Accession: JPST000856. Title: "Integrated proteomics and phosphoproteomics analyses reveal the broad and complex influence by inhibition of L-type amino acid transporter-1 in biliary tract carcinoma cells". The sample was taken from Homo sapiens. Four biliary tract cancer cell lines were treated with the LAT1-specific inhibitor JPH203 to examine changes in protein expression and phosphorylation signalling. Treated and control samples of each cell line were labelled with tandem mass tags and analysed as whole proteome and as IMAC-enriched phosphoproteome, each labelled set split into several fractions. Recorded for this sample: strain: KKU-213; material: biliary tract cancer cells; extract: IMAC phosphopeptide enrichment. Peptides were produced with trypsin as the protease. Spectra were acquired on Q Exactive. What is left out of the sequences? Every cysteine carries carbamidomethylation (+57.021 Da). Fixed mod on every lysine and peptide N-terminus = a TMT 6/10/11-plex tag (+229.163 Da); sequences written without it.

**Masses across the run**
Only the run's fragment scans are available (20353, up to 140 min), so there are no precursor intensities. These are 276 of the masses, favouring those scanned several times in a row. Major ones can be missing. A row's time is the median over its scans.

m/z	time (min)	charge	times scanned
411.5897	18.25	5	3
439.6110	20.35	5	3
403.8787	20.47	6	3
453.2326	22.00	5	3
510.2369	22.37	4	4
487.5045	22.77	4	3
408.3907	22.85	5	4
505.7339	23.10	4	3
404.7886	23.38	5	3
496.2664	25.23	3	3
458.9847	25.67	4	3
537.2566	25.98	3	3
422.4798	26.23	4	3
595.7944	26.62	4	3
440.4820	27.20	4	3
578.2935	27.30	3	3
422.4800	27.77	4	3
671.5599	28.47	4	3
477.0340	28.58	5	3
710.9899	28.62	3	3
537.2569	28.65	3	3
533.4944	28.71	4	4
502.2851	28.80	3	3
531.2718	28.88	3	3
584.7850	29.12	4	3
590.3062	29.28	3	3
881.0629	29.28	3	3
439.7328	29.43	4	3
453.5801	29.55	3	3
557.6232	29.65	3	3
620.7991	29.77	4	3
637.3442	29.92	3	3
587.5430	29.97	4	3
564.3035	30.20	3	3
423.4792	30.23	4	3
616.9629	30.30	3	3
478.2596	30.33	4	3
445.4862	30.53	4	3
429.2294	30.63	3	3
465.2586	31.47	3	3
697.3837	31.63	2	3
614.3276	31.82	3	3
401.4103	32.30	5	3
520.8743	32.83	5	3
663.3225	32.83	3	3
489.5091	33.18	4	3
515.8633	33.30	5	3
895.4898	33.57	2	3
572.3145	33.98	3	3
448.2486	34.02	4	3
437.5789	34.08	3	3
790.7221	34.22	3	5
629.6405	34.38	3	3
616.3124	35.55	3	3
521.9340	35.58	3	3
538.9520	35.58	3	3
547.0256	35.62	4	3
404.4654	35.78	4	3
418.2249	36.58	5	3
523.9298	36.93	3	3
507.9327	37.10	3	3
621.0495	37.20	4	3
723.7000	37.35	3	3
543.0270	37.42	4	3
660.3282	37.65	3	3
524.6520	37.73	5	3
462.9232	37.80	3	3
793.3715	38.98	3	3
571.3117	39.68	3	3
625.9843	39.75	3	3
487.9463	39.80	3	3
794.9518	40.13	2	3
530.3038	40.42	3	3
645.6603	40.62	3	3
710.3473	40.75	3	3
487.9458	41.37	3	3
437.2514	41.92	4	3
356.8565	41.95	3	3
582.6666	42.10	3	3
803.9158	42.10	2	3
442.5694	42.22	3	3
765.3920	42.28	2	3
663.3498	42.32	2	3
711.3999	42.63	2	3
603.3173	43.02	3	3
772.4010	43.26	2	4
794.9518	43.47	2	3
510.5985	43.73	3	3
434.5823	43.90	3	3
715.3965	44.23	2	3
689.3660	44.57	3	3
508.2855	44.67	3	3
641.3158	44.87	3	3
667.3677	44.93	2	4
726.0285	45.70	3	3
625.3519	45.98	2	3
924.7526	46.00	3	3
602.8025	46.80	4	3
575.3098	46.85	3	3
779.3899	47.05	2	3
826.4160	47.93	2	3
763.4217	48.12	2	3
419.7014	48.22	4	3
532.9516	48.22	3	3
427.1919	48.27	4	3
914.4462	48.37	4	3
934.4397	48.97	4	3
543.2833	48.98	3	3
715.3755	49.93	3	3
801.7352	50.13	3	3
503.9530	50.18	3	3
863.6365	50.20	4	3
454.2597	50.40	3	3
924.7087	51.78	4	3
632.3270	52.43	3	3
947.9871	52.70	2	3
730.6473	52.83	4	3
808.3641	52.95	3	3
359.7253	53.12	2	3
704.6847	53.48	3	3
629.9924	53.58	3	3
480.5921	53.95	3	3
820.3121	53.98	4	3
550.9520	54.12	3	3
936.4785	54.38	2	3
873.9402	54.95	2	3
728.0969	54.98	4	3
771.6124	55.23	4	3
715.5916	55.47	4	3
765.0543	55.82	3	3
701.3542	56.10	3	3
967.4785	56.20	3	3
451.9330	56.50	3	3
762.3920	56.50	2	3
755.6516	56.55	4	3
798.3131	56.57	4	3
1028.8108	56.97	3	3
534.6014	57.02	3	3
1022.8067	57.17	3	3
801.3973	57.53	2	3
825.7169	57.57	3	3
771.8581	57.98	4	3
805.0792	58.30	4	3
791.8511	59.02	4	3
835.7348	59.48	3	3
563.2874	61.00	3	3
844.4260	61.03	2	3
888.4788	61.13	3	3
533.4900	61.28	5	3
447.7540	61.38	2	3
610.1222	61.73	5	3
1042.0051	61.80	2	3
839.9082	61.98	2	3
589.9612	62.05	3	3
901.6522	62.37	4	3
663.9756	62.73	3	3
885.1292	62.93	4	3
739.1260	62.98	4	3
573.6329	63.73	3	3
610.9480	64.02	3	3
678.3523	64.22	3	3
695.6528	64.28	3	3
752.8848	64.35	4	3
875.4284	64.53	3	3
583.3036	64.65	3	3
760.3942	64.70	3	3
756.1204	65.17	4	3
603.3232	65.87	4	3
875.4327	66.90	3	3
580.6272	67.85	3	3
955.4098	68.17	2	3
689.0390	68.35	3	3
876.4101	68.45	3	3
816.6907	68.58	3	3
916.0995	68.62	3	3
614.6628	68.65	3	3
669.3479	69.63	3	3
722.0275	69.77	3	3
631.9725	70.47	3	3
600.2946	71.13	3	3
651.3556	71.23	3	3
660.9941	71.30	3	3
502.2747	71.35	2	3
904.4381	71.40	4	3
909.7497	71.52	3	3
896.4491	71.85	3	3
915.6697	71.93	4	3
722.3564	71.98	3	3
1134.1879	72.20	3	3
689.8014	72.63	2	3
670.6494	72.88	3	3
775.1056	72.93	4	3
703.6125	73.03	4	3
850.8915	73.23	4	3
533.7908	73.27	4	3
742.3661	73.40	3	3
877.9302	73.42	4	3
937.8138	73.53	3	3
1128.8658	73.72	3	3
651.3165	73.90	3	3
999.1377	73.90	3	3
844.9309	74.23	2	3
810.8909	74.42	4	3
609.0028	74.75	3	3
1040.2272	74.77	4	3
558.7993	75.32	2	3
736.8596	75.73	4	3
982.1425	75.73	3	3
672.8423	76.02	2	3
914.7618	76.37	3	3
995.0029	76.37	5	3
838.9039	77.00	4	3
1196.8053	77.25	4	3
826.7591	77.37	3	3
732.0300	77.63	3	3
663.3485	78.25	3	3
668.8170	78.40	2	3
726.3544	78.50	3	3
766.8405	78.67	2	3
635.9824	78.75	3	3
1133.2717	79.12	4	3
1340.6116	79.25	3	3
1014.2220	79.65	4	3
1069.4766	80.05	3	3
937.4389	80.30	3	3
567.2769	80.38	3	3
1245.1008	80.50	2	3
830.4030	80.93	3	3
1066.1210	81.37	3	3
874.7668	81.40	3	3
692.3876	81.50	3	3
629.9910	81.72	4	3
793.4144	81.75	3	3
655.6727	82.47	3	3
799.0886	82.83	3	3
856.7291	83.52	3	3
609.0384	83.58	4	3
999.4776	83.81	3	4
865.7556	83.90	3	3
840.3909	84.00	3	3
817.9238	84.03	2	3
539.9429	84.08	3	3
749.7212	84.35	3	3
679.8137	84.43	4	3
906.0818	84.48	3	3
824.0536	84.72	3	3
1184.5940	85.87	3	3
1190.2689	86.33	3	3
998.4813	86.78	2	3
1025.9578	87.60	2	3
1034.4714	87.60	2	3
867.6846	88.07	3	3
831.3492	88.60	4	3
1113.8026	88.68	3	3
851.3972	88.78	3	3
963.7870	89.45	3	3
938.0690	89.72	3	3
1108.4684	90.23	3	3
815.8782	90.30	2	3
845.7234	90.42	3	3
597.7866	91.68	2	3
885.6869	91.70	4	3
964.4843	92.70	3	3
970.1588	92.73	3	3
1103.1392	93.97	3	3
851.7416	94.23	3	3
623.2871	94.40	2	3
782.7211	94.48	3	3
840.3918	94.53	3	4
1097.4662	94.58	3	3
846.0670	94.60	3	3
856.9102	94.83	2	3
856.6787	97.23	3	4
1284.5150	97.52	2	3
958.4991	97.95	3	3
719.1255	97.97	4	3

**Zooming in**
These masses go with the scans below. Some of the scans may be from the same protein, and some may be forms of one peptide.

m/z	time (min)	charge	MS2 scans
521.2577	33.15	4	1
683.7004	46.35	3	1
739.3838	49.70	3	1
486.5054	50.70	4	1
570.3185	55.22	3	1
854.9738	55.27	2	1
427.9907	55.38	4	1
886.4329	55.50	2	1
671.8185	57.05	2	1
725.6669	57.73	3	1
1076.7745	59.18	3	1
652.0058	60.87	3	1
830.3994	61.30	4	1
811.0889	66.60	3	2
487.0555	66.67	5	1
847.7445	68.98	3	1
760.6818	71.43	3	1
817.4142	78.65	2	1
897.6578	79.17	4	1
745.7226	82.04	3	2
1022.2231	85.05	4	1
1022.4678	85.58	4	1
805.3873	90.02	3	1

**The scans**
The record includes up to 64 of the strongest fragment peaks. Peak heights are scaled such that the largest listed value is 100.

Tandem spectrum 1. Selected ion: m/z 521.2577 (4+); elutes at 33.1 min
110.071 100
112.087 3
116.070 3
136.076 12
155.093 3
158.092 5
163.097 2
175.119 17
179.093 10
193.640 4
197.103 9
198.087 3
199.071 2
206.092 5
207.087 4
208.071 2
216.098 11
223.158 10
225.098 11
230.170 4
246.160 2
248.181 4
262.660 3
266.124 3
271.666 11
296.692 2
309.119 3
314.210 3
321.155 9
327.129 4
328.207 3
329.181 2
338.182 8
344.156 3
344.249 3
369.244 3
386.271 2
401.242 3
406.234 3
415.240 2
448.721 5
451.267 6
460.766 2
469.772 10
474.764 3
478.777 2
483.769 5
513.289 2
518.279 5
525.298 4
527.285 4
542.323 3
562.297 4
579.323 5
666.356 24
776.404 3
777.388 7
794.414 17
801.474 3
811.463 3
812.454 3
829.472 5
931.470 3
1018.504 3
Top candidate: RSS(ph)LSSHSHQSQIYR (toss-up, 55%); RS(ph)SLSSHSHQSQIYR (toss-up, 40%)
Peak labels (top candidate): 110.071: H immonium, 112.087: R-NH3 immonium, 136.076: Y immonium, 158.092: y1-NH3, 175.119: y1, 193.640: b1^2, 197.103: int. SH-CO, 198.087: int. QS-H2O, 207.087: int. SH-H2O, 216.098: int. QS, 225.098: int. SH, 230.170: whole tag, 266.124: int. HQ, 271.666: b3-H3PO4^2, 321.155: y2-NH3, 328.207: b4-H3PO4^2, 329.181: int. SQI, 338.182: y2, 344.156: int. QSQ, 386.271: b1, 415.240: b6-H3PO4^2, 451.267: y3, 483.769: b7-H3PO4^2, 527.285: b8-H3PO4^2, 542.323: b3-H3PO4, 562.297: y4-NH3, 579.323: y4, 666.356: y5, 776.404: y6-H2O, 777.388: y6-NH3, 794.414: y6, 829.472: b6-H3PO4, 931.470: y7, 1018.504: y8

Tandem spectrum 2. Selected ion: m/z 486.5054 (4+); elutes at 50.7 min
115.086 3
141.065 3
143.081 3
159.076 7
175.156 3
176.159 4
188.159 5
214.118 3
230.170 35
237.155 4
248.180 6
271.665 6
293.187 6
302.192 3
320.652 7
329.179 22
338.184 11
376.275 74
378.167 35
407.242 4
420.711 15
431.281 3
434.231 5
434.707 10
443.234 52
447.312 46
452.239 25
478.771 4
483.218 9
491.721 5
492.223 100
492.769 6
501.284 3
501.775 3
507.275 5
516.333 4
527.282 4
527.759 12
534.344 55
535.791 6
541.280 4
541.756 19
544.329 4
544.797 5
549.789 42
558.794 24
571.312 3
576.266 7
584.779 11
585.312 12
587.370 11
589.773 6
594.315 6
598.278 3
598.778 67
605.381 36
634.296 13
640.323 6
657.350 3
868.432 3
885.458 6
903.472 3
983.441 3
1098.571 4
Top candidate: SRS(ph)DIDVNAAASAK (toss-up, 55%); S(ph)RSDIDVNAAASAK (toss-up, 45%)
Peak labels (top candidate): 115.086: int. AA-CO, 141.065: int. AS-H2O, 143.081: int. AA, 159.076: int. AS, 214.118: int. VN, 230.170: whole tag, 237.155: b2^2, 271.665: b3-H3PO4^2, 320.652: b3^2, 329.179: b4-H3PO4^2, 376.275: y1, 378.167: b4^2, 434.707: b5^2, 443.234: b6-H3PO4^2, 447.312: y2, 483.218: b6-H2O^2, 492.223: b6^2, 492.769: b7-H3PO4^2, 516.333: y3-H2O, 534.344: y3, 541.756: b7^2, 549.789: b8-H3PO4^2, 585.312: b9-H3PO4^2, 587.370: y4-H2O, 589.773: b8-H2O^2, 598.778: b8^2, 605.381: y4, 634.296: b9^2, 657.350: b4-H3PO4, 885.458: b6-H3PO4, 983.441: b6, 1098.571: b8-H3PO4

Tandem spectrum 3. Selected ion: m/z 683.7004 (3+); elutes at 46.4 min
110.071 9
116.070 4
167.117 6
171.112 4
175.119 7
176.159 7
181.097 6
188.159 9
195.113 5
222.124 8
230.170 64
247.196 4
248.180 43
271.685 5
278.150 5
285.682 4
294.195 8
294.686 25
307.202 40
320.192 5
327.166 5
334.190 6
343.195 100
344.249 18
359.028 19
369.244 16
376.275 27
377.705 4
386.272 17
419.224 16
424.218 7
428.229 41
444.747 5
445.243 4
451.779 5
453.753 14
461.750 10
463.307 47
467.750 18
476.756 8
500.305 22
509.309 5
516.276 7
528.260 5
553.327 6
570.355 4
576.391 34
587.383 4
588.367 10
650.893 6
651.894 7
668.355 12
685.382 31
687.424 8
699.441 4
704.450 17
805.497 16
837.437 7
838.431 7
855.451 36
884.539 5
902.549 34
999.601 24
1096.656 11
Top candidate: RPSN(deam)S(ph)TPPPTQLSK (very likely, 90%)
Peak labels: 167.117: int. PP-CO, 195.113: int. PP, 230.170: whole tag, 285.682: b3^2, 327.166: int. PTQ, 334.190: b4-H2O^2, 343.195: b4^2, 376.275: y1, 377.705: b5-H3PO4^2, 386.272: b1, 424.218: int. PPTQ, 428.229: b6-H3PO4^2, 451.779: y6^2, 463.307: y2, 476.756: b7-H3PO4^2, 500.305: y7^2, 553.327: b3-NH3, 570.355: b3, 576.391: y3, 668.355: b4-NH3, 685.382: b4, 687.424: y4-NH3, 704.450: y4, 805.497: y5, 855.451: b6-H3PO4, 884.539: y6-H2O, 902.549: y6, 999.601: y7, 1096.656: y8

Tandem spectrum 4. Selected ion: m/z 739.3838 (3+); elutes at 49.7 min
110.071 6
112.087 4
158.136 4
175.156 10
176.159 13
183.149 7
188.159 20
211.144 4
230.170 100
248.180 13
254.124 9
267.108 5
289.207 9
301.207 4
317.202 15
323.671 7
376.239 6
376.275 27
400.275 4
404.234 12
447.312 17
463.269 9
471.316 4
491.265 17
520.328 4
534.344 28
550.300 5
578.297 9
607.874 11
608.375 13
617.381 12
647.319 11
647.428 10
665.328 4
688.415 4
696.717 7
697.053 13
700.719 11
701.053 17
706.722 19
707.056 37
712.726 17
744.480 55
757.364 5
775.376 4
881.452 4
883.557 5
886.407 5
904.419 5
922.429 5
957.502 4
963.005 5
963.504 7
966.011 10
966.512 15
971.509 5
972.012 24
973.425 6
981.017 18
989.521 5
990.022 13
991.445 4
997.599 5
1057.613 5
Top candidate: SSSSSQES(ph)LNRPLSAK (likely, 75%); SSSSS(ph)QESLNRPLSAK (long shot, 25%)
Peak labels (top candidate): 112.087: R-NH3 immonium, 230.170: whole tag, 289.207: a1, 317.202: b1, 376.239: a2, 376.275: y1, 404.234: b2, 447.312: y2, 463.269: a3, 491.265: b3, 534.344: y3, 550.300: a4, 578.297: b4, 647.319: b5-H2O, 647.428: y4, 665.328: b5, 706.722: parent-H3PO4^3, 707.056: parent-H3PO4^3 13C, 744.480: y5, 775.376: b6-H2O, 883.557: y6-NH3, 904.419: b7-H2O, 922.429: b7, 991.445: b8-H3PO4, 997.599: y7-NH3

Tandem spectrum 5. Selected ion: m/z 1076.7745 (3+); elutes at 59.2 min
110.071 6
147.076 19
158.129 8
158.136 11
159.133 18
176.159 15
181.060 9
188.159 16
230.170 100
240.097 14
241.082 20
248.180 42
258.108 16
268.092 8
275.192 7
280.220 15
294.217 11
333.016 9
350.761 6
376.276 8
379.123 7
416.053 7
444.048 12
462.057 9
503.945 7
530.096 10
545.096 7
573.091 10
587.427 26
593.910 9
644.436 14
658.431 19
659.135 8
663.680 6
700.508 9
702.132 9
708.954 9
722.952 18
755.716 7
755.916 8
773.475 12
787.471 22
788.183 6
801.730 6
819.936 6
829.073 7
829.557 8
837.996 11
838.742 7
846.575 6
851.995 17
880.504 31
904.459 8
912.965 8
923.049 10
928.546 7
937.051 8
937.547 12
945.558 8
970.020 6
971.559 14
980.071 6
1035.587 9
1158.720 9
Top candidate: unknown

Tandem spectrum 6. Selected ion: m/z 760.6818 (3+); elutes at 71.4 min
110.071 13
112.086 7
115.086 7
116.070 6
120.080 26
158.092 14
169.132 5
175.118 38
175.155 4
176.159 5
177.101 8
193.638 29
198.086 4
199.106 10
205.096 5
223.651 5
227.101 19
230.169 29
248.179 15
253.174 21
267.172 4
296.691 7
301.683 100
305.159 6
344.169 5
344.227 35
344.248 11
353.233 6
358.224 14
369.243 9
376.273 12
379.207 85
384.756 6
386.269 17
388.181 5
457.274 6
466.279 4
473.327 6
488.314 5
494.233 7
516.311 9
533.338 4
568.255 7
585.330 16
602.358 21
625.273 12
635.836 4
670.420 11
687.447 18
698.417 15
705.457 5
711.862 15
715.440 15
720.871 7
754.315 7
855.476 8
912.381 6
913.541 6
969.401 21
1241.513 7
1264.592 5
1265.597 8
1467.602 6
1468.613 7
Top candidate: RFS(ph)IPESGQGGTEMDGFR (near certain, 99%)
Peak labels: 112.086: R-NH3 immonium, 120.080: F immonium, 158.092: y1-NH3, 175.118: y1, 177.101: int. GF-CO, 193.638: b1^2, 199.106: int. PE-CO, 205.096: int. GF, 227.101: int. PE, 230.169: whole tag, 267.172: b2^2, 301.683: b3-H3PO4^2, 305.159: y2-NH3, 358.224: b4-H3PO4^2, 379.207: y3, 386.269: b1, 494.233: y4, 516.311: b2-NH3, 533.338: b2, 602.358: b3-H3PO4, 625.273: y5, 635.836: b10-H3PO4^2, 715.440: b4-H3PO4, 754.315: y6, 912.381: y8, 969.401: y9, 1241.513: y12, 1467.602: y14, 1468.613: y14 13C

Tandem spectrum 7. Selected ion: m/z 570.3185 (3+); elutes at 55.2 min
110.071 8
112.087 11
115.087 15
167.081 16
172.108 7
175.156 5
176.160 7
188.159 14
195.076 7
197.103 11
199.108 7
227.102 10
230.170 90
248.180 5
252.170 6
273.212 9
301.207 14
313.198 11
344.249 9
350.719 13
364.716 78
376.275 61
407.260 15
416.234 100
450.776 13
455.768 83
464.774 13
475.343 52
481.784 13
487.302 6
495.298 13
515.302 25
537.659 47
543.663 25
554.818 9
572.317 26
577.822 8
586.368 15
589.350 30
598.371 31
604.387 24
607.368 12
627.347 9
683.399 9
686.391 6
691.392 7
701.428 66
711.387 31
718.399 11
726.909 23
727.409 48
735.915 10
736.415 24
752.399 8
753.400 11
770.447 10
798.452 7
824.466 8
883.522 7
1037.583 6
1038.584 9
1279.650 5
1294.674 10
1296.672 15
Top candidate: ADVGRLS(ph)PEVK (near certain, 99%)
Peak labels: 112.087: R-NH3 immonium, 199.108: int. PE-CO, 227.102: int. PE, 230.170: whole tag, 273.212: a1, 301.207: b1, 313.198: int. VGR, 364.716: b5^2, 376.275: y1, 416.234: b2, 455.768: b7-H3PO4^2, 475.343: y2, 487.302: a3, 515.302: b3, 537.659: parent-H3PO4^3, 598.371: y9-H3PO4^2, 604.387: y3

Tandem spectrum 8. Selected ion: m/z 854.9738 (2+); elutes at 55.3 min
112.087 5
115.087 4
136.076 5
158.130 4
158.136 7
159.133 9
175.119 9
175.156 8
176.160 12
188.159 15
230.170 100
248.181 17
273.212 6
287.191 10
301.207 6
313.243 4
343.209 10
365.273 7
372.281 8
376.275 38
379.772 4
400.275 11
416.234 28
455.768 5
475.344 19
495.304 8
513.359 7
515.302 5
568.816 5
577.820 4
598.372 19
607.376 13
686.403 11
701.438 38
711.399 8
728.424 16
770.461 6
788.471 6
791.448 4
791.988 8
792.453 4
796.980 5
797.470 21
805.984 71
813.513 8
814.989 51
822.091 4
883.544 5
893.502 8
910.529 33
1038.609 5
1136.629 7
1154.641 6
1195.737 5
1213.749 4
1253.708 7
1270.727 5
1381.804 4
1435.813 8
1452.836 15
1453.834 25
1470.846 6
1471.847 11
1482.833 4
The same neutral mass as scan 7, in a different charge state and at about the same time. Recurring here: that scan's b1, b2, b3, y1 and y2.
Top candidate: ADVGRLS(ph)PEVK (near certain, 99%)
Peak labels: 112.087: R-NH3 immonium, 230.170: whole tag, 273.212: a1, 301.207: b1, 376.275: y1, 416.234: b2, 455.768: b7-H3PO4^2, 475.344: y2, 515.302: b3, 568.816: b9-H3PO4^2, 598.372: y9-H3PO4^2, 701.438: y4, 711.399: b5-NH3, 728.424: b5, 770.461: y5-H3PO4, 805.984: parent-H3PO4^2, 883.544: y6-H3PO4, 910.529: b7-H3PO4, 1136.629: b9-H3PO4, 1195.737: y9-H3PO4

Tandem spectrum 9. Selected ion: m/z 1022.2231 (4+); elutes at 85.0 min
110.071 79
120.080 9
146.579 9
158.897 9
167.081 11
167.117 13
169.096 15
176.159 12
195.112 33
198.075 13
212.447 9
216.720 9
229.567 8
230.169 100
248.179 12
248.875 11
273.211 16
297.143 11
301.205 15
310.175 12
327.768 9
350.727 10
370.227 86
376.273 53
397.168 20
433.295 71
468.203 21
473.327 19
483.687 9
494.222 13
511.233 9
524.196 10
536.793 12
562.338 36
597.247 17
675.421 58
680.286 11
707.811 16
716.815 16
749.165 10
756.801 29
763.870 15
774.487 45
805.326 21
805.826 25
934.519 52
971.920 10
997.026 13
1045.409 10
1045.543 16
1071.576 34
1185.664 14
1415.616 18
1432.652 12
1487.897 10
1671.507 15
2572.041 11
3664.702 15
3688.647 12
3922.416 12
Top candidate: AS(ph)PDSSSCGERS(ph)PPPPPPPPSDEALLHCVLEGK (toss-up, 50%); AS(ph)PDS(ph)SSCGERSPPPPPPPPSDEALLHCVLEGK (long shot, 15%); AS(ph)PDSS(ph)SCGERSPPPPPPPPSDEALLHCVLEGK (long shot, 10%); AS(ph)PDSSS(ph)CGERSPPPPPPPPSDEALLHCVLEGK (long shot, 10%)
Peak labels (top candidate): 110.071: H immonium, 167.117: int. PP-CO, 195.112: int. PP, 230.169: whole tag, 273.211: a1, 301.205: b1, 370.227: b2-H3PO4, 376.273: y1, 397.168: int. PPSD, 433.295: y2, 468.203: b2, 494.222: int. PPPSD, 562.338: y3, 597.247: int. PPSDEA, 675.421: y4, 680.286: b4, 756.801: b12-H3PO4^2, 774.487: y5, 805.326: b13-H3PO4^2, 805.826: b13-H3PO4^2 13C, 934.519: y6, 1071.576: y7

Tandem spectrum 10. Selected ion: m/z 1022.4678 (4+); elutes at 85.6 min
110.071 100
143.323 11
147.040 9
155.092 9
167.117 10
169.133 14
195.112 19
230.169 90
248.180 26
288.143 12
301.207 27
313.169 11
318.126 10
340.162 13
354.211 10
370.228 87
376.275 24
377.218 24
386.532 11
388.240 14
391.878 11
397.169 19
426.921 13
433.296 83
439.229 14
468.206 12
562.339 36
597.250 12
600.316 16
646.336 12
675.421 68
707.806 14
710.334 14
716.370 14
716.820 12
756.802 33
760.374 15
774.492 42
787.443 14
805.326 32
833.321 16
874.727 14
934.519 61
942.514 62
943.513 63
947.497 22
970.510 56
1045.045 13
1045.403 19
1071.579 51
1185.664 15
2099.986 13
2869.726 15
Top candidate: ASPDS(ph)SSCGERS(ph)PPPPPPPPSDEALLHCVLEGK via the M+1 peak (long shot, 35%); ASPDSS(ph)SCGERS(ph)PPPPPPPPSDEALLHCVLEGK via the M+1 peak (long shot, 20%); ASPDSSS(ph)CGERS(ph)PPPPPPPPSDEALLHCVLEGK via the M+1 peak (long shot, 10%); ASPDS(ph)S(ph)SCGERSPPPPPPPPSDEALLHCVLEGK via the M+1 peak (long shot, 5%)
Peak labels (top candidate): 110.071: H immonium, 167.117: int. PP-CO, 195.112: int. PP, 230.169: whole tag, 301.207: b1, 370.228: b2-H2O, 376.275: y1, 388.240: b2, 397.169: int. PPSD, 433.296: y2, 562.339: y3, 597.250: int. PPSDEA, 600.316: b4, 675.421: y4, 756.802: b12-H3PO4^2, 774.492: y5, 805.326: b13-H3PO4^2, 934.519: y6, 947.497: y15^2, 1071.579: y7

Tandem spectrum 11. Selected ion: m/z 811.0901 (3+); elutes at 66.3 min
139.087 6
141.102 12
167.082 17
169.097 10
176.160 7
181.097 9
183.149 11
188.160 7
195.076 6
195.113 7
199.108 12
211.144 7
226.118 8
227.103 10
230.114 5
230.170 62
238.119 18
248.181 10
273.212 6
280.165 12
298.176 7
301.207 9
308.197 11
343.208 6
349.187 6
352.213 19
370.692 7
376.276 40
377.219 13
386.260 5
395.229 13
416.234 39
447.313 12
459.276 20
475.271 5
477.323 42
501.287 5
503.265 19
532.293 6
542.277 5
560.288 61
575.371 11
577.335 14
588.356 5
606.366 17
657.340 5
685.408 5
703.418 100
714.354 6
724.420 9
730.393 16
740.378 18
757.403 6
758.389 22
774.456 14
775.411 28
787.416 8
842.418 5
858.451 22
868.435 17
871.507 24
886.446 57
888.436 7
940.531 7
Top candidate: ADSGPTQPPLSLS(ph)PAPETK (very likely, 85%); ADSGPTQPPLS(ph)LSPAPETK (long shot, 10%)
Peak labels (top candidate): 141.102: int. PA-CO, 169.097: int. PA, 181.097: int. PT-H2O, 183.149: int. PL-CO, 195.113: int. PP, 199.108: int. PT, 211.144: int. PL, 226.118: int. QP, 227.103: int. PE, 230.114: int. TQ, 230.170: whole tag, 273.212: a1, 280.165: int. PLS-H2O, 298.176: int. PLS, 301.207: b1, 308.197: int. PPL, 343.208: y4-H2O^2, 352.213: y4^2, 376.276: y1, 395.229: int. PPLS, 416.234: b2, 475.271: a3, 477.323: y2, 503.265: b3, 532.293: a4, 542.277: b4-H2O, 560.288: b4, 588.356: y3-H2O, 606.366: y3, 657.340: b5, 685.408: y4-H2O, 703.418: y4, 724.420: y12-H3PO4^2, 730.393: a6, 740.378: b6-H2O, 758.389: b6, 774.456: y5, 858.451: a7, 868.435: b7-H2O, 871.507: y6, 886.446: b7, 940.531: y7-H3PO4

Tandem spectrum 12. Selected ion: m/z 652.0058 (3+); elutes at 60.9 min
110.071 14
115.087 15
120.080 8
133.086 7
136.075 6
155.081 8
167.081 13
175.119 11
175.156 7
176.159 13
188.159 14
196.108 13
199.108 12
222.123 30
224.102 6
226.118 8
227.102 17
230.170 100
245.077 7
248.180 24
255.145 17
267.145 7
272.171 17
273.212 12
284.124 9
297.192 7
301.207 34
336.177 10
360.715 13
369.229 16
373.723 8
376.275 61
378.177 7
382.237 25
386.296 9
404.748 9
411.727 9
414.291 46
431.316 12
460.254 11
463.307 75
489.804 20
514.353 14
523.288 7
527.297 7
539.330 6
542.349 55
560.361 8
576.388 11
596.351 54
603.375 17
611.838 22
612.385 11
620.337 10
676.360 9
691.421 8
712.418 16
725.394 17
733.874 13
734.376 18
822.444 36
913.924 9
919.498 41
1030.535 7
Top candidate: ALQTS(ph)PQPPEGPGLPR (likely, 75%); ALQT(ph)SPQPPEGPGLPR (long shot, 25%)
Peak labels (top candidate): 175.119: y1, 230.170: whole tag, 255.145: y2-NH3, 272.171: y2, 273.212: a1, 284.124: int. PEG, 301.207: b1, 386.296: a2, 411.727: y8^2, 414.291: b2, 460.254: y9^2, 514.353: a3, 539.330: y5, 542.349: b3, 596.351: y6, 712.418: b5-H3PO4, 725.394: y7, 822.444: y8, 919.498: y9, 1030.535: y10-NH3

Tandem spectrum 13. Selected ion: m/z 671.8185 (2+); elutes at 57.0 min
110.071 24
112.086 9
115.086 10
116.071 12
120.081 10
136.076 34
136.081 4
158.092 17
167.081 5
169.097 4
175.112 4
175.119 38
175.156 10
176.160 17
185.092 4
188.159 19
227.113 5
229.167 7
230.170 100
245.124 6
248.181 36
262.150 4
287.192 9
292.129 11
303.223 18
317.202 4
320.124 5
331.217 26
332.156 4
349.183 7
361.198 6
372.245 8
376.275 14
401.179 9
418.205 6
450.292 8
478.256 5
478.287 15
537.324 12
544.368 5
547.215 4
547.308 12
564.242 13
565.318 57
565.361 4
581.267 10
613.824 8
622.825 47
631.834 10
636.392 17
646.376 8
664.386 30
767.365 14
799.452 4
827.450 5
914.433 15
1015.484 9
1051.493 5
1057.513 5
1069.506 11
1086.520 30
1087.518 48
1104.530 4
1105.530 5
Top candidate: TFSVYS(ph)SSR (very likely, 90%); TFSVYSS(ph)SR (long shot, 5%)
Peak labels (top candidate): 112.086: R-NH3 immonium, 120.081: F immonium, 136.076: Y immonium, 158.092: y1-NH3, 175.119: y1, 230.170: whole tag, 245.124: y2-NH3, 262.150: y2, 303.223: a1, 331.217: b1, 332.156: y3-NH3, 349.183: y3, 418.205: y4-H3PO4, 450.292: a2, 478.287: b2, 537.324: a3, 547.308: b3-H2O, 565.318: b3, 581.267: y5-H3PO4, 622.825: parent-H3PO4^2, 636.392: a4, 646.376: b4-H2O, 664.386: b4, 767.365: y7-H3PO4, 799.452: a5, 827.450: b5, 914.433: y8-H3PO4

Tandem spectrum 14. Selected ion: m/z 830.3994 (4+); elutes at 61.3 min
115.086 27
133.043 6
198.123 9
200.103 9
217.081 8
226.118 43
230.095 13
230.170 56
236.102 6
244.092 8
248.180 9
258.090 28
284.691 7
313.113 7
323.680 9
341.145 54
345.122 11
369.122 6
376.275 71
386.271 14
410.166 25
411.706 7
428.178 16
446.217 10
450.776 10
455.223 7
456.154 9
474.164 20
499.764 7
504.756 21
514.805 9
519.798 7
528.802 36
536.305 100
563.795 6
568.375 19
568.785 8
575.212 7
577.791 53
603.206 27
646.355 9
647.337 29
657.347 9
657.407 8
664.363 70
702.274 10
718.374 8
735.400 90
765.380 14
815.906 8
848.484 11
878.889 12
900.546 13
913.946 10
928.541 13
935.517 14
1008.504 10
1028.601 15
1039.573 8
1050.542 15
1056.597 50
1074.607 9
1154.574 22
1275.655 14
Top candidate: RIS(ph)SSSVQPCSEEVSTPQDSLAQCK (likely, 70%); RISSS(ph)SVQPCSEEVSTPQDSLAQCK (long shot, 15%); RISSSS(ph)VQPCSEEVSTPQDSLAQCK (long shot, 5%); RISS(ph)SSVQPCSEEVSTPQDSLAQCK (long shot, 5%)
Peak labels (top candidate): 133.043: C(cam) immonium, 198.123: int. QP-CO, 200.103: int. AQ, 217.081: int. SE, 226.118: int. QP, 230.095: int. PC-CO, 230.170: whole tag, 244.092: int. QD, 258.090: int. PC, 284.691: b3-H3PO4^2, 341.145: int. PQD, 345.122: int. PCS, 376.275: y1, 386.271: b1, 411.706: b5-H2O^2, 428.178: int. PQDS, 455.223: b6-H2O^2, 474.164: int. PCSE, 504.756: b7-H2O^2, 528.802: b8-H3PO4^2, 536.305: y2, 568.375: b3-H3PO4, 568.785: b8-H2O^2, 577.791: b8^2, 603.206: int. PCSEE, 646.355: y3-H2O, 647.337: y3-NH3, 657.347: b10-H3PO4^2, 664.363: y3, 702.274: int. PCSEEV, 718.374: y4-NH3, 735.400: y4, 765.380: b12-H3PO4^2, 848.484: y5, 878.889: b13^2, 928.541: b7-H3PO4, 935.517: y6, 1008.504: b7-H2O, 1050.542: y7, 1056.597: b8-H3PO4, 1154.574: b8, 1275.655: y9

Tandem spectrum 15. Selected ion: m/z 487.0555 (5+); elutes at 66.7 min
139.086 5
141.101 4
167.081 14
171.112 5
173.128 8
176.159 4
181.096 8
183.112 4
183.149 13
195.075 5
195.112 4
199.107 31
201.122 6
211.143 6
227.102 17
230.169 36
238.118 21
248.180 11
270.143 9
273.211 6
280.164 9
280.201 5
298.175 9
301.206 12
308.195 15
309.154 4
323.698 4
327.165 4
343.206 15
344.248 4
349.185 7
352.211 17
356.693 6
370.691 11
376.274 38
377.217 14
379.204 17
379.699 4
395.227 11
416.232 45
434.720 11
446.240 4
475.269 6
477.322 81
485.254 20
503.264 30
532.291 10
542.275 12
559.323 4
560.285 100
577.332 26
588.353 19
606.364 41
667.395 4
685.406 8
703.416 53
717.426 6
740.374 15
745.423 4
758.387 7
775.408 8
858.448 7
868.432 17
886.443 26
Same neutral mass as scan 11, at another charge and at about the same time. Shared peaks include scan 11's b4, b6, b7, y1, y2, y3, y4 and y4^2.
Top candidate: ADSGPTQPPLSLS(ph)PAPETK (likely, 70%); ADSGPTQPPLS(ph)LSPAPETK (long shot, 25%)
Peak labels (top candidate): 171.112: int. PT-CO, 173.128: int. LS-CO, 181.096: int. PT-H2O, 183.112: int. LS-H2O, 183.149: int. PL-CO, 195.112: int. PP, 199.107: int. PT, 201.122: int. LS, 211.143: int. PL, 227.102: int. PE, 230.169: whole tag, 273.211: a1, 280.164: int. PLS-H2O, 298.175: int. PLS, 301.206: b1, 308.195: int. PPL, 309.154: int. PTQ-H2O, 327.165: int. PTQ, 343.206: y4-H2O^2, 352.211: y4^2, 376.274: y1, 395.227: int. PPLS, 416.232: b2, 475.269: a3, 477.322: y2, 485.254: b3-H2O, 503.264: b3, 532.291: a4, 542.275: b4-H2O, 560.285: b4, 588.353: y3-H2O, 606.364: y3, 685.406: y4-H2O, 703.416: y4, 740.374: b6-H2O, 758.387: b6, 858.448: a7, 868.432: b7-H2O, 886.443: b7

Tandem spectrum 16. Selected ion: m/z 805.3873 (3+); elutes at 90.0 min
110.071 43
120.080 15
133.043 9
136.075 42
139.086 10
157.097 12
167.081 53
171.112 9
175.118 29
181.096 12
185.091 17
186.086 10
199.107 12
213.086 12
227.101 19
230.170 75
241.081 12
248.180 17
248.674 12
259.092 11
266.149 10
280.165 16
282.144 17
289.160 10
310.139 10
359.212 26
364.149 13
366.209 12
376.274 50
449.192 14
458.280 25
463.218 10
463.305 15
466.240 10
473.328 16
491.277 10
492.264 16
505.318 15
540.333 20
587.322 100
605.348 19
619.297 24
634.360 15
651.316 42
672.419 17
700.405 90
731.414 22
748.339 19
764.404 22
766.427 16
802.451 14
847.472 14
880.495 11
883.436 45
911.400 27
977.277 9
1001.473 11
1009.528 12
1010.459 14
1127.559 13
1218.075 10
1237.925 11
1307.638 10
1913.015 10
Top candidate: EVELPT(ph)EPSLVYEAVCNR (very likely, 95%)
Peak labels: 133.043: C(cam) immonium, 136.075: Y immonium, 175.118: y1, 230.170: whole tag, 289.160: y2, 359.212: b1, 364.149: int. YEA, 449.192: y3, 458.280: b2, 463.218: int. VYEA, 587.322: b3, 619.297: y5, 700.405: b4, 748.339: y6, 880.495: b6-H3PO4, 911.400: y7, 1307.638: y11

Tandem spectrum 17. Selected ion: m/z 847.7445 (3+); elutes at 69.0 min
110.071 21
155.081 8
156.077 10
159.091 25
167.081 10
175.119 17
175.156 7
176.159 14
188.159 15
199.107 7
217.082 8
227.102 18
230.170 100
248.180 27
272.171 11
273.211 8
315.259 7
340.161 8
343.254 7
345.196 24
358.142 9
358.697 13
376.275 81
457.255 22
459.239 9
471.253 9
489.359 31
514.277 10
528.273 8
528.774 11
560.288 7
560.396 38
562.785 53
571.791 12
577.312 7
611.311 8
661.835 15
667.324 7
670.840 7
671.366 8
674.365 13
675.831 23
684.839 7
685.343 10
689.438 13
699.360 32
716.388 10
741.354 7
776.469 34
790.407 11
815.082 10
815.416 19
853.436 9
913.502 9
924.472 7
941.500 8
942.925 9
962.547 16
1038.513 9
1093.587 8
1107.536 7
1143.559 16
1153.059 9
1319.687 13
Top candidate: DNTRPGANS(ph)PEMWSEAIK (near certain, 99%)
Peak labels: 155.081: int. PG, 159.091: W immonium, 199.107: int. PE-CO, 217.082: int. SE, 227.102: int. PE, 230.170: whole tag, 340.161: int. PGAN, 345.196: b1, 358.142: int. PEM, 358.697: b4^2, 376.275: y1, 459.239: b2, 471.253: b7^2, 489.359: y2, 528.273: b8^2, 528.774: b8^2 13C, 560.288: b3, 560.396: y3, 562.785: b9-H3PO4^2, 611.311: b10-H3PO4^2, 675.831: b11-H3PO4^2, 689.438: y4, 699.360: b4-NH3, 716.388: b4, 741.354: b12-H3PO4^2, 776.469: y5, 815.082: parent-H3PO4^3, 815.416: parent-H3PO4^3 13C, 853.436: b6-NH3, 913.502: a7, 924.472: b7-NH3, 941.500: b7, 962.547: y6, 1038.513: b8-NH3, 1093.587: y7, 1319.687: y9

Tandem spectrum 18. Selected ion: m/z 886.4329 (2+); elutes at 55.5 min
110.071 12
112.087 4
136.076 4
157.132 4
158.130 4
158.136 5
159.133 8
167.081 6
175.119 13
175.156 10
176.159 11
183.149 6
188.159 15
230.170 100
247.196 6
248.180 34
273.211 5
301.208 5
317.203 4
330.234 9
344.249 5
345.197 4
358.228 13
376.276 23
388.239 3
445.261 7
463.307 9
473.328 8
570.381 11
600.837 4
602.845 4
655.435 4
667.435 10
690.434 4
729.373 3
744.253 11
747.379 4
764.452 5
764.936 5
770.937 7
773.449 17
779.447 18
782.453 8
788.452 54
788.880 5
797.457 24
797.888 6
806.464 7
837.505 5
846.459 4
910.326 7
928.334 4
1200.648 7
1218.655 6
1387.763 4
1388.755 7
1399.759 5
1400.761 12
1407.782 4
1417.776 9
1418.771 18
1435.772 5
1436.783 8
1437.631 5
Top candidate: QSS(ph)S(ph)RFNLSK (likely, 80%); QS(ph)S(ph)SRFNLSK (long shot, 5%)
Peak labels (top candidate): 112.087: R-NH3 immonium, 230.170: whole tag, 330.234: a1, 358.228: b1, 376.276: y1, 445.261: b2, 463.307: y2, 690.434: y4, 837.505: y5

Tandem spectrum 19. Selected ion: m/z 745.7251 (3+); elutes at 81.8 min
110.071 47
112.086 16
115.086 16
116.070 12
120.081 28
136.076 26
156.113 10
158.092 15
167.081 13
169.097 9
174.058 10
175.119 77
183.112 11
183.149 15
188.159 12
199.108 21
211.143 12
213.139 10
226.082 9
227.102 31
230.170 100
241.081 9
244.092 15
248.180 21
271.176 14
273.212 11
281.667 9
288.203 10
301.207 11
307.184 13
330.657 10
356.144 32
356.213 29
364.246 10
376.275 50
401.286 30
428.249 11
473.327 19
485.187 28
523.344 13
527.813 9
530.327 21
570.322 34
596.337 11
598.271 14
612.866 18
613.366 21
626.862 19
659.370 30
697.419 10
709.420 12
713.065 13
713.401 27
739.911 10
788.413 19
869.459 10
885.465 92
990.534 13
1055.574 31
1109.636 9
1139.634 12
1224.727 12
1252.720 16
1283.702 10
Top candidate: AS(ph)SRLENLGIPEEELLR (toss-up, 55%); ASS(ph)RLENLGIPEEELLR (toss-up, 45%)
Peak labels (top candidate): 112.086: R-NH3 immonium, 158.092: y1-NH3, 175.119: y1, 230.170: whole tag, 271.176: y2-NH3, 273.212: a1, 288.203: y2, 301.207: b1, 307.184: b4-H3PO4^2, 356.144: int. PEE, 401.286: y3, 428.249: b6-H3PO4^2, 485.187: int. PEEE, 530.327: y4, 570.322: b9-H3PO4^2, 598.271: int. PEEEL, 613.366: b4-H3PO4, 626.862: b10-H3PO4^2, 659.370: y5, 713.065: parent-H3PO4^3, 713.401: parent-H3PO4^3 13C, 739.911: b12-H3PO4^2, 788.413: y6, 885.465: y7, 1055.574: y9, 1139.634: b9-H3PO4, 1252.720: b10-H3PO4

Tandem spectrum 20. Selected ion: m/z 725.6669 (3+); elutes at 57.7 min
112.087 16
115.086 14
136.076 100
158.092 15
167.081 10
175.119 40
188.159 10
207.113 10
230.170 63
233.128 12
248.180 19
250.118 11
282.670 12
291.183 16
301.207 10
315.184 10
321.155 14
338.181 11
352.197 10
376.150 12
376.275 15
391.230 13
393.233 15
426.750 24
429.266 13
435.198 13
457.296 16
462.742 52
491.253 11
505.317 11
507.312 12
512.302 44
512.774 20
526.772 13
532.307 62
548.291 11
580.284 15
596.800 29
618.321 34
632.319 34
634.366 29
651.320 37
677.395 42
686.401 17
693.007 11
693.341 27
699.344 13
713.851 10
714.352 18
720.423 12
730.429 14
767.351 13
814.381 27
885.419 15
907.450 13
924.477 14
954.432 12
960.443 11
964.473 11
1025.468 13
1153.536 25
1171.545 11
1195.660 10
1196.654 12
Top candidate: YRPYDGAAS(ph)AYAQNYR (near certain, 99%)
Peak labels: 112.087: R-NH3 immonium, 136.076: Y immonium, 158.092: y1-NH3, 175.119: y1, 230.170: whole tag, 315.184: b3-NH3^2, 321.155: y2-NH3, 338.181: y2, 376.150: int. PYD, 393.233: b1, 435.198: y3-NH3, 462.742: b5^2, 491.253: b6^2, 526.772: b7^2, 532.307: b2-NH3, 580.284: y4, 596.800: b9-H3PO4^2, 632.319: b10-H3PO4^2, 651.320: y5, 693.007: parent-H3PO4^3, 713.851: b11-H3PO4^2, 714.352: b11-H3PO4^2 13C, 814.381: y6, 885.419: y7, 907.450: b5-NH3, 924.477: b5, 954.432: y8-H3PO4, 964.473: b6-NH3, 1025.468: y9-H3PO4, 1153.536: y11-H3PO4

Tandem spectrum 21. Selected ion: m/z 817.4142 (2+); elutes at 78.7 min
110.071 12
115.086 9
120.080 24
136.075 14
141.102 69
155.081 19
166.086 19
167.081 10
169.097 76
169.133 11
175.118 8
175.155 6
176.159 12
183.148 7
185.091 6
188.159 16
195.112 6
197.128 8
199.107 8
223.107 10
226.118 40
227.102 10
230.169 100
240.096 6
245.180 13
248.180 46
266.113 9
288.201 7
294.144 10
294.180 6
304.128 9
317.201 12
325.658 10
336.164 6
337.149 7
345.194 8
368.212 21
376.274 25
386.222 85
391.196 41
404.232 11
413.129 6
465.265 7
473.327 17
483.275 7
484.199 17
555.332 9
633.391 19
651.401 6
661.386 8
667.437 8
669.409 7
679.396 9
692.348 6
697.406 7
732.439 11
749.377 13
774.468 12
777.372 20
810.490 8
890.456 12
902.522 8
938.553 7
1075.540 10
Top candidate: SS(ph)PPVLQGPAPAGF (near certain, 99%)
Peak labels: 120.080: F immonium, 166.086: y1, 223.107: y2, 226.118: int. GPA, 230.169: whole tag, 294.144: y3, 294.180: int. PPV, 317.201: b1, 386.222: b2-H3PO4, 391.196: y4, 483.275: b3-H3PO4, 484.199: b2, 679.396: b5-H3PO4, 749.377: a5, 777.372: b5, 890.456: b6, 1075.540: b8

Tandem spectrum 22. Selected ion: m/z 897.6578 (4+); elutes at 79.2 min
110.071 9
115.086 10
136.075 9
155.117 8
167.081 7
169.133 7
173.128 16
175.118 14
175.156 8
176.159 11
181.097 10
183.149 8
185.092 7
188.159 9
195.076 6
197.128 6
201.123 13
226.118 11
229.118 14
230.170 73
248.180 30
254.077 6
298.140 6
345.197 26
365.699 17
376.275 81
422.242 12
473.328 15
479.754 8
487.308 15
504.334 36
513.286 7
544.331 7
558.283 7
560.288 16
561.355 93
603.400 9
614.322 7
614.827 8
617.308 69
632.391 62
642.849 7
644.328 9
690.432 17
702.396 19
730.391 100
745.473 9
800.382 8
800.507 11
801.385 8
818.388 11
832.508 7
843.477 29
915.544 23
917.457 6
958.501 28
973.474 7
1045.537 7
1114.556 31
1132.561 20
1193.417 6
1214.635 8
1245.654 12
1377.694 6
Top candidate: DSQGLLDSSLMASGTAS(ph)RS(ph)EDEESLAGQK (long shot, 20%); DSQGLLDSSLMAS(ph)GTAS(ph)RSEDEESLAGQK (long shot, 20%); DSQGLLDSSLMAS(ph)GTASRS(ph)EDEESLAGQK (long shot, 15%); DSQGLLDSSLMAS(ph)GT(ph)ASRSEDEESLAGQK (long shot, 15%)
Peak labels (top candidate): 173.128: int. SL-CO, 201.123: int. SL, 229.118: int. LD, 230.170: whole tag, 345.197: b1, 376.275: y1, 487.308: y2-NH3, 504.334: y2, 544.331: y3-NH3, 560.288: b3, 561.355: y3, 617.308: b4, 632.391: y4, 702.396: a5, 730.391: b5, 745.473: y5, 832.508: y6, 843.477: b6, 958.501: b7, 1045.537: b8, 1114.556: b9-H2O, 1132.561: b9, 1245.654: b10

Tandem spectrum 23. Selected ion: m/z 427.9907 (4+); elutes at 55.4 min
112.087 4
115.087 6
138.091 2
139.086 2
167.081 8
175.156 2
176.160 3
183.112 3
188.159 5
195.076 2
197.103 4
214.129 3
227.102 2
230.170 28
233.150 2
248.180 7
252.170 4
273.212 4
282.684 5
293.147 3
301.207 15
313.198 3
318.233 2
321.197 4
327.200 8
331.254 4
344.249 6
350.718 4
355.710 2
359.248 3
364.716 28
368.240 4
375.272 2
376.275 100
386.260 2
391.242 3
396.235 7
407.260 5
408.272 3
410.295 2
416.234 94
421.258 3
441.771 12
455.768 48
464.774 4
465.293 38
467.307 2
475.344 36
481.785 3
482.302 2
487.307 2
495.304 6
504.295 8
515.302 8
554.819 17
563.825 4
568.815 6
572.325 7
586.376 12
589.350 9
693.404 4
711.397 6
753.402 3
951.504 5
The same neutral mass as scan 7, in a different charge state and at about the same time. Shared peaks include scan 7's b1, b2, b3, b5^2, y1 and y2.
Top candidate: ADVGRLS(ph)PEVK (near certain, 99%)
Peak labels: 112.087: R-NH3 immonium, 214.129: int. GR, 227.102: int. PE, 230.170: whole tag, 273.212: a1, 301.207: b1, 313.198: int. VGR, 355.710: b5-H2O^2, 359.248: y1-NH3, 364.716: b5^2, 376.275: y1, 416.234: b2, 421.258: b6^2, 455.768: b7-H3PO4^2, 475.344: y2, 487.307: a3, 504.295: b8-H3PO4^2, 515.302: b3, 568.815: b9-H3PO4^2, 572.325: b4, 586.376: y3-H2O, 711.397: b5-NH3

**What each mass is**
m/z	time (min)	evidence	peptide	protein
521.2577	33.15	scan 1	RSS(ph)LSSHSHQSQIYR (site uncertain)	SEC16A
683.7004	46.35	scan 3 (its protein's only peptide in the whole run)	RPSN(deam)S(ph)TPPPTQLSK	PPP2R5D (rests on one peptide)
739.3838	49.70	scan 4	SSSSSQES(ph)LNRPLSAK (site uncertain)	CLASP1
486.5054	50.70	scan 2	SRS(ph)DIDVNAAASAK (site uncertain)	CLASP1
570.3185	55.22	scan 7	ADVGRLS(ph)PEVK	TSC2
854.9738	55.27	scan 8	ADVGRLS(ph)PEVK	TSC2
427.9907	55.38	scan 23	ADVGRLS(ph)PEVK	TSC2
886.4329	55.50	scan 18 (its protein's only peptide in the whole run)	QSS(ph)S(ph)RFNLSK (site uncertain)	PPP2R5D (rests on one peptide)
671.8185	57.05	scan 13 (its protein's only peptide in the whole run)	TFSVYS(ph)SSR (site uncertain)	VPS51 (rests on one peptide)
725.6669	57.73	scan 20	YRPYDGAAS(ph)AYAQNYR	SEC16A
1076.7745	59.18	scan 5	unknown	-
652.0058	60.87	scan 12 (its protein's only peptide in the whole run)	ALQTS(ph)PQPPEGPGLPR (site uncertain)	PPIP5K1 (rests on one peptide)
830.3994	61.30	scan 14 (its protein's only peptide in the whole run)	RIS(ph)SSSVQPCSEEVSTPQDSLAQCK (site uncertain)	HELZ (rests on one peptide)
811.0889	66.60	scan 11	ADSGPTQPPLSLS(ph)PAPETK (site uncertain)	SEC16A
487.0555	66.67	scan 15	ADSGPTQPPLSLS(ph)PAPETK (site uncertain)	SEC16A
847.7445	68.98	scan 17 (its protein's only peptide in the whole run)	DNTRPGANS(ph)PEMWSEAIK	DDX1 (rests on one peptide)
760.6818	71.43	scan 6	RFS(ph)IPESGQGGTEMDGFR	RIPK3
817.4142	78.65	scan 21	SS(ph)PPVLQGPAPAGF	SEC16A
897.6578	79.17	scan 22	DSQGLLDSSLMASGTAS(ph)RS(ph)EDEESLAGQK (only a guess)	MCRS1, if the peptide is right
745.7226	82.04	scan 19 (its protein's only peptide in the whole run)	AS(ph)SRLENLGIPEEELLR (site uncertain)	DR1 (rests on one peptide)
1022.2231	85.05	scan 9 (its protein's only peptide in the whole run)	AS(ph)PDSSSCGERS(ph)PPPPPPPPSDEALLHCVLEGK (site uncertain)	LZTS2 (rests on one peptide)
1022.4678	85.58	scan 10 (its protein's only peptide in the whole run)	ASPDS(ph)SSCGERS(ph)PPPPPPPPSDEALLHCVLEGK via the M+1 peak (only a guess)	LZTS2, if the peptide is right (rests on one peptide)
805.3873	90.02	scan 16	EVELPT(ph)EPSLVYEAVCNR	RIPK3

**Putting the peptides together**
- Scans 1, 11, 15, 20 and 21: 4 peptides of Protein transport protein Sec16A (SEC16A, O15027). These scans cover residues 73-86, 1199-1214, 1367-1381 and 2071-2089 of its 2357 residues.
- Scans 2 and 4: 2 peptides of CLIP-associating protein 1 (CLASP1, Q7Z460). These scans cover residues 555-570 and 598-611 of its 1538 residues.
- Scans 3 and 18: 2 peptides of Serine/threonine-protein phosphatase 2A 56 kDa regulatory subunit delta isoform (PPP2R5D, Q14738). These scans cover residues 58-71 and 87-96 of its 602 residues.
- Scans 6 and 16: 2 peptides of Receptor-interacting serine/threonine-protein kinase 3 (RIPK3, Q9Y572). These scans cover residues 219-236 and 314-331 of its 518 residues.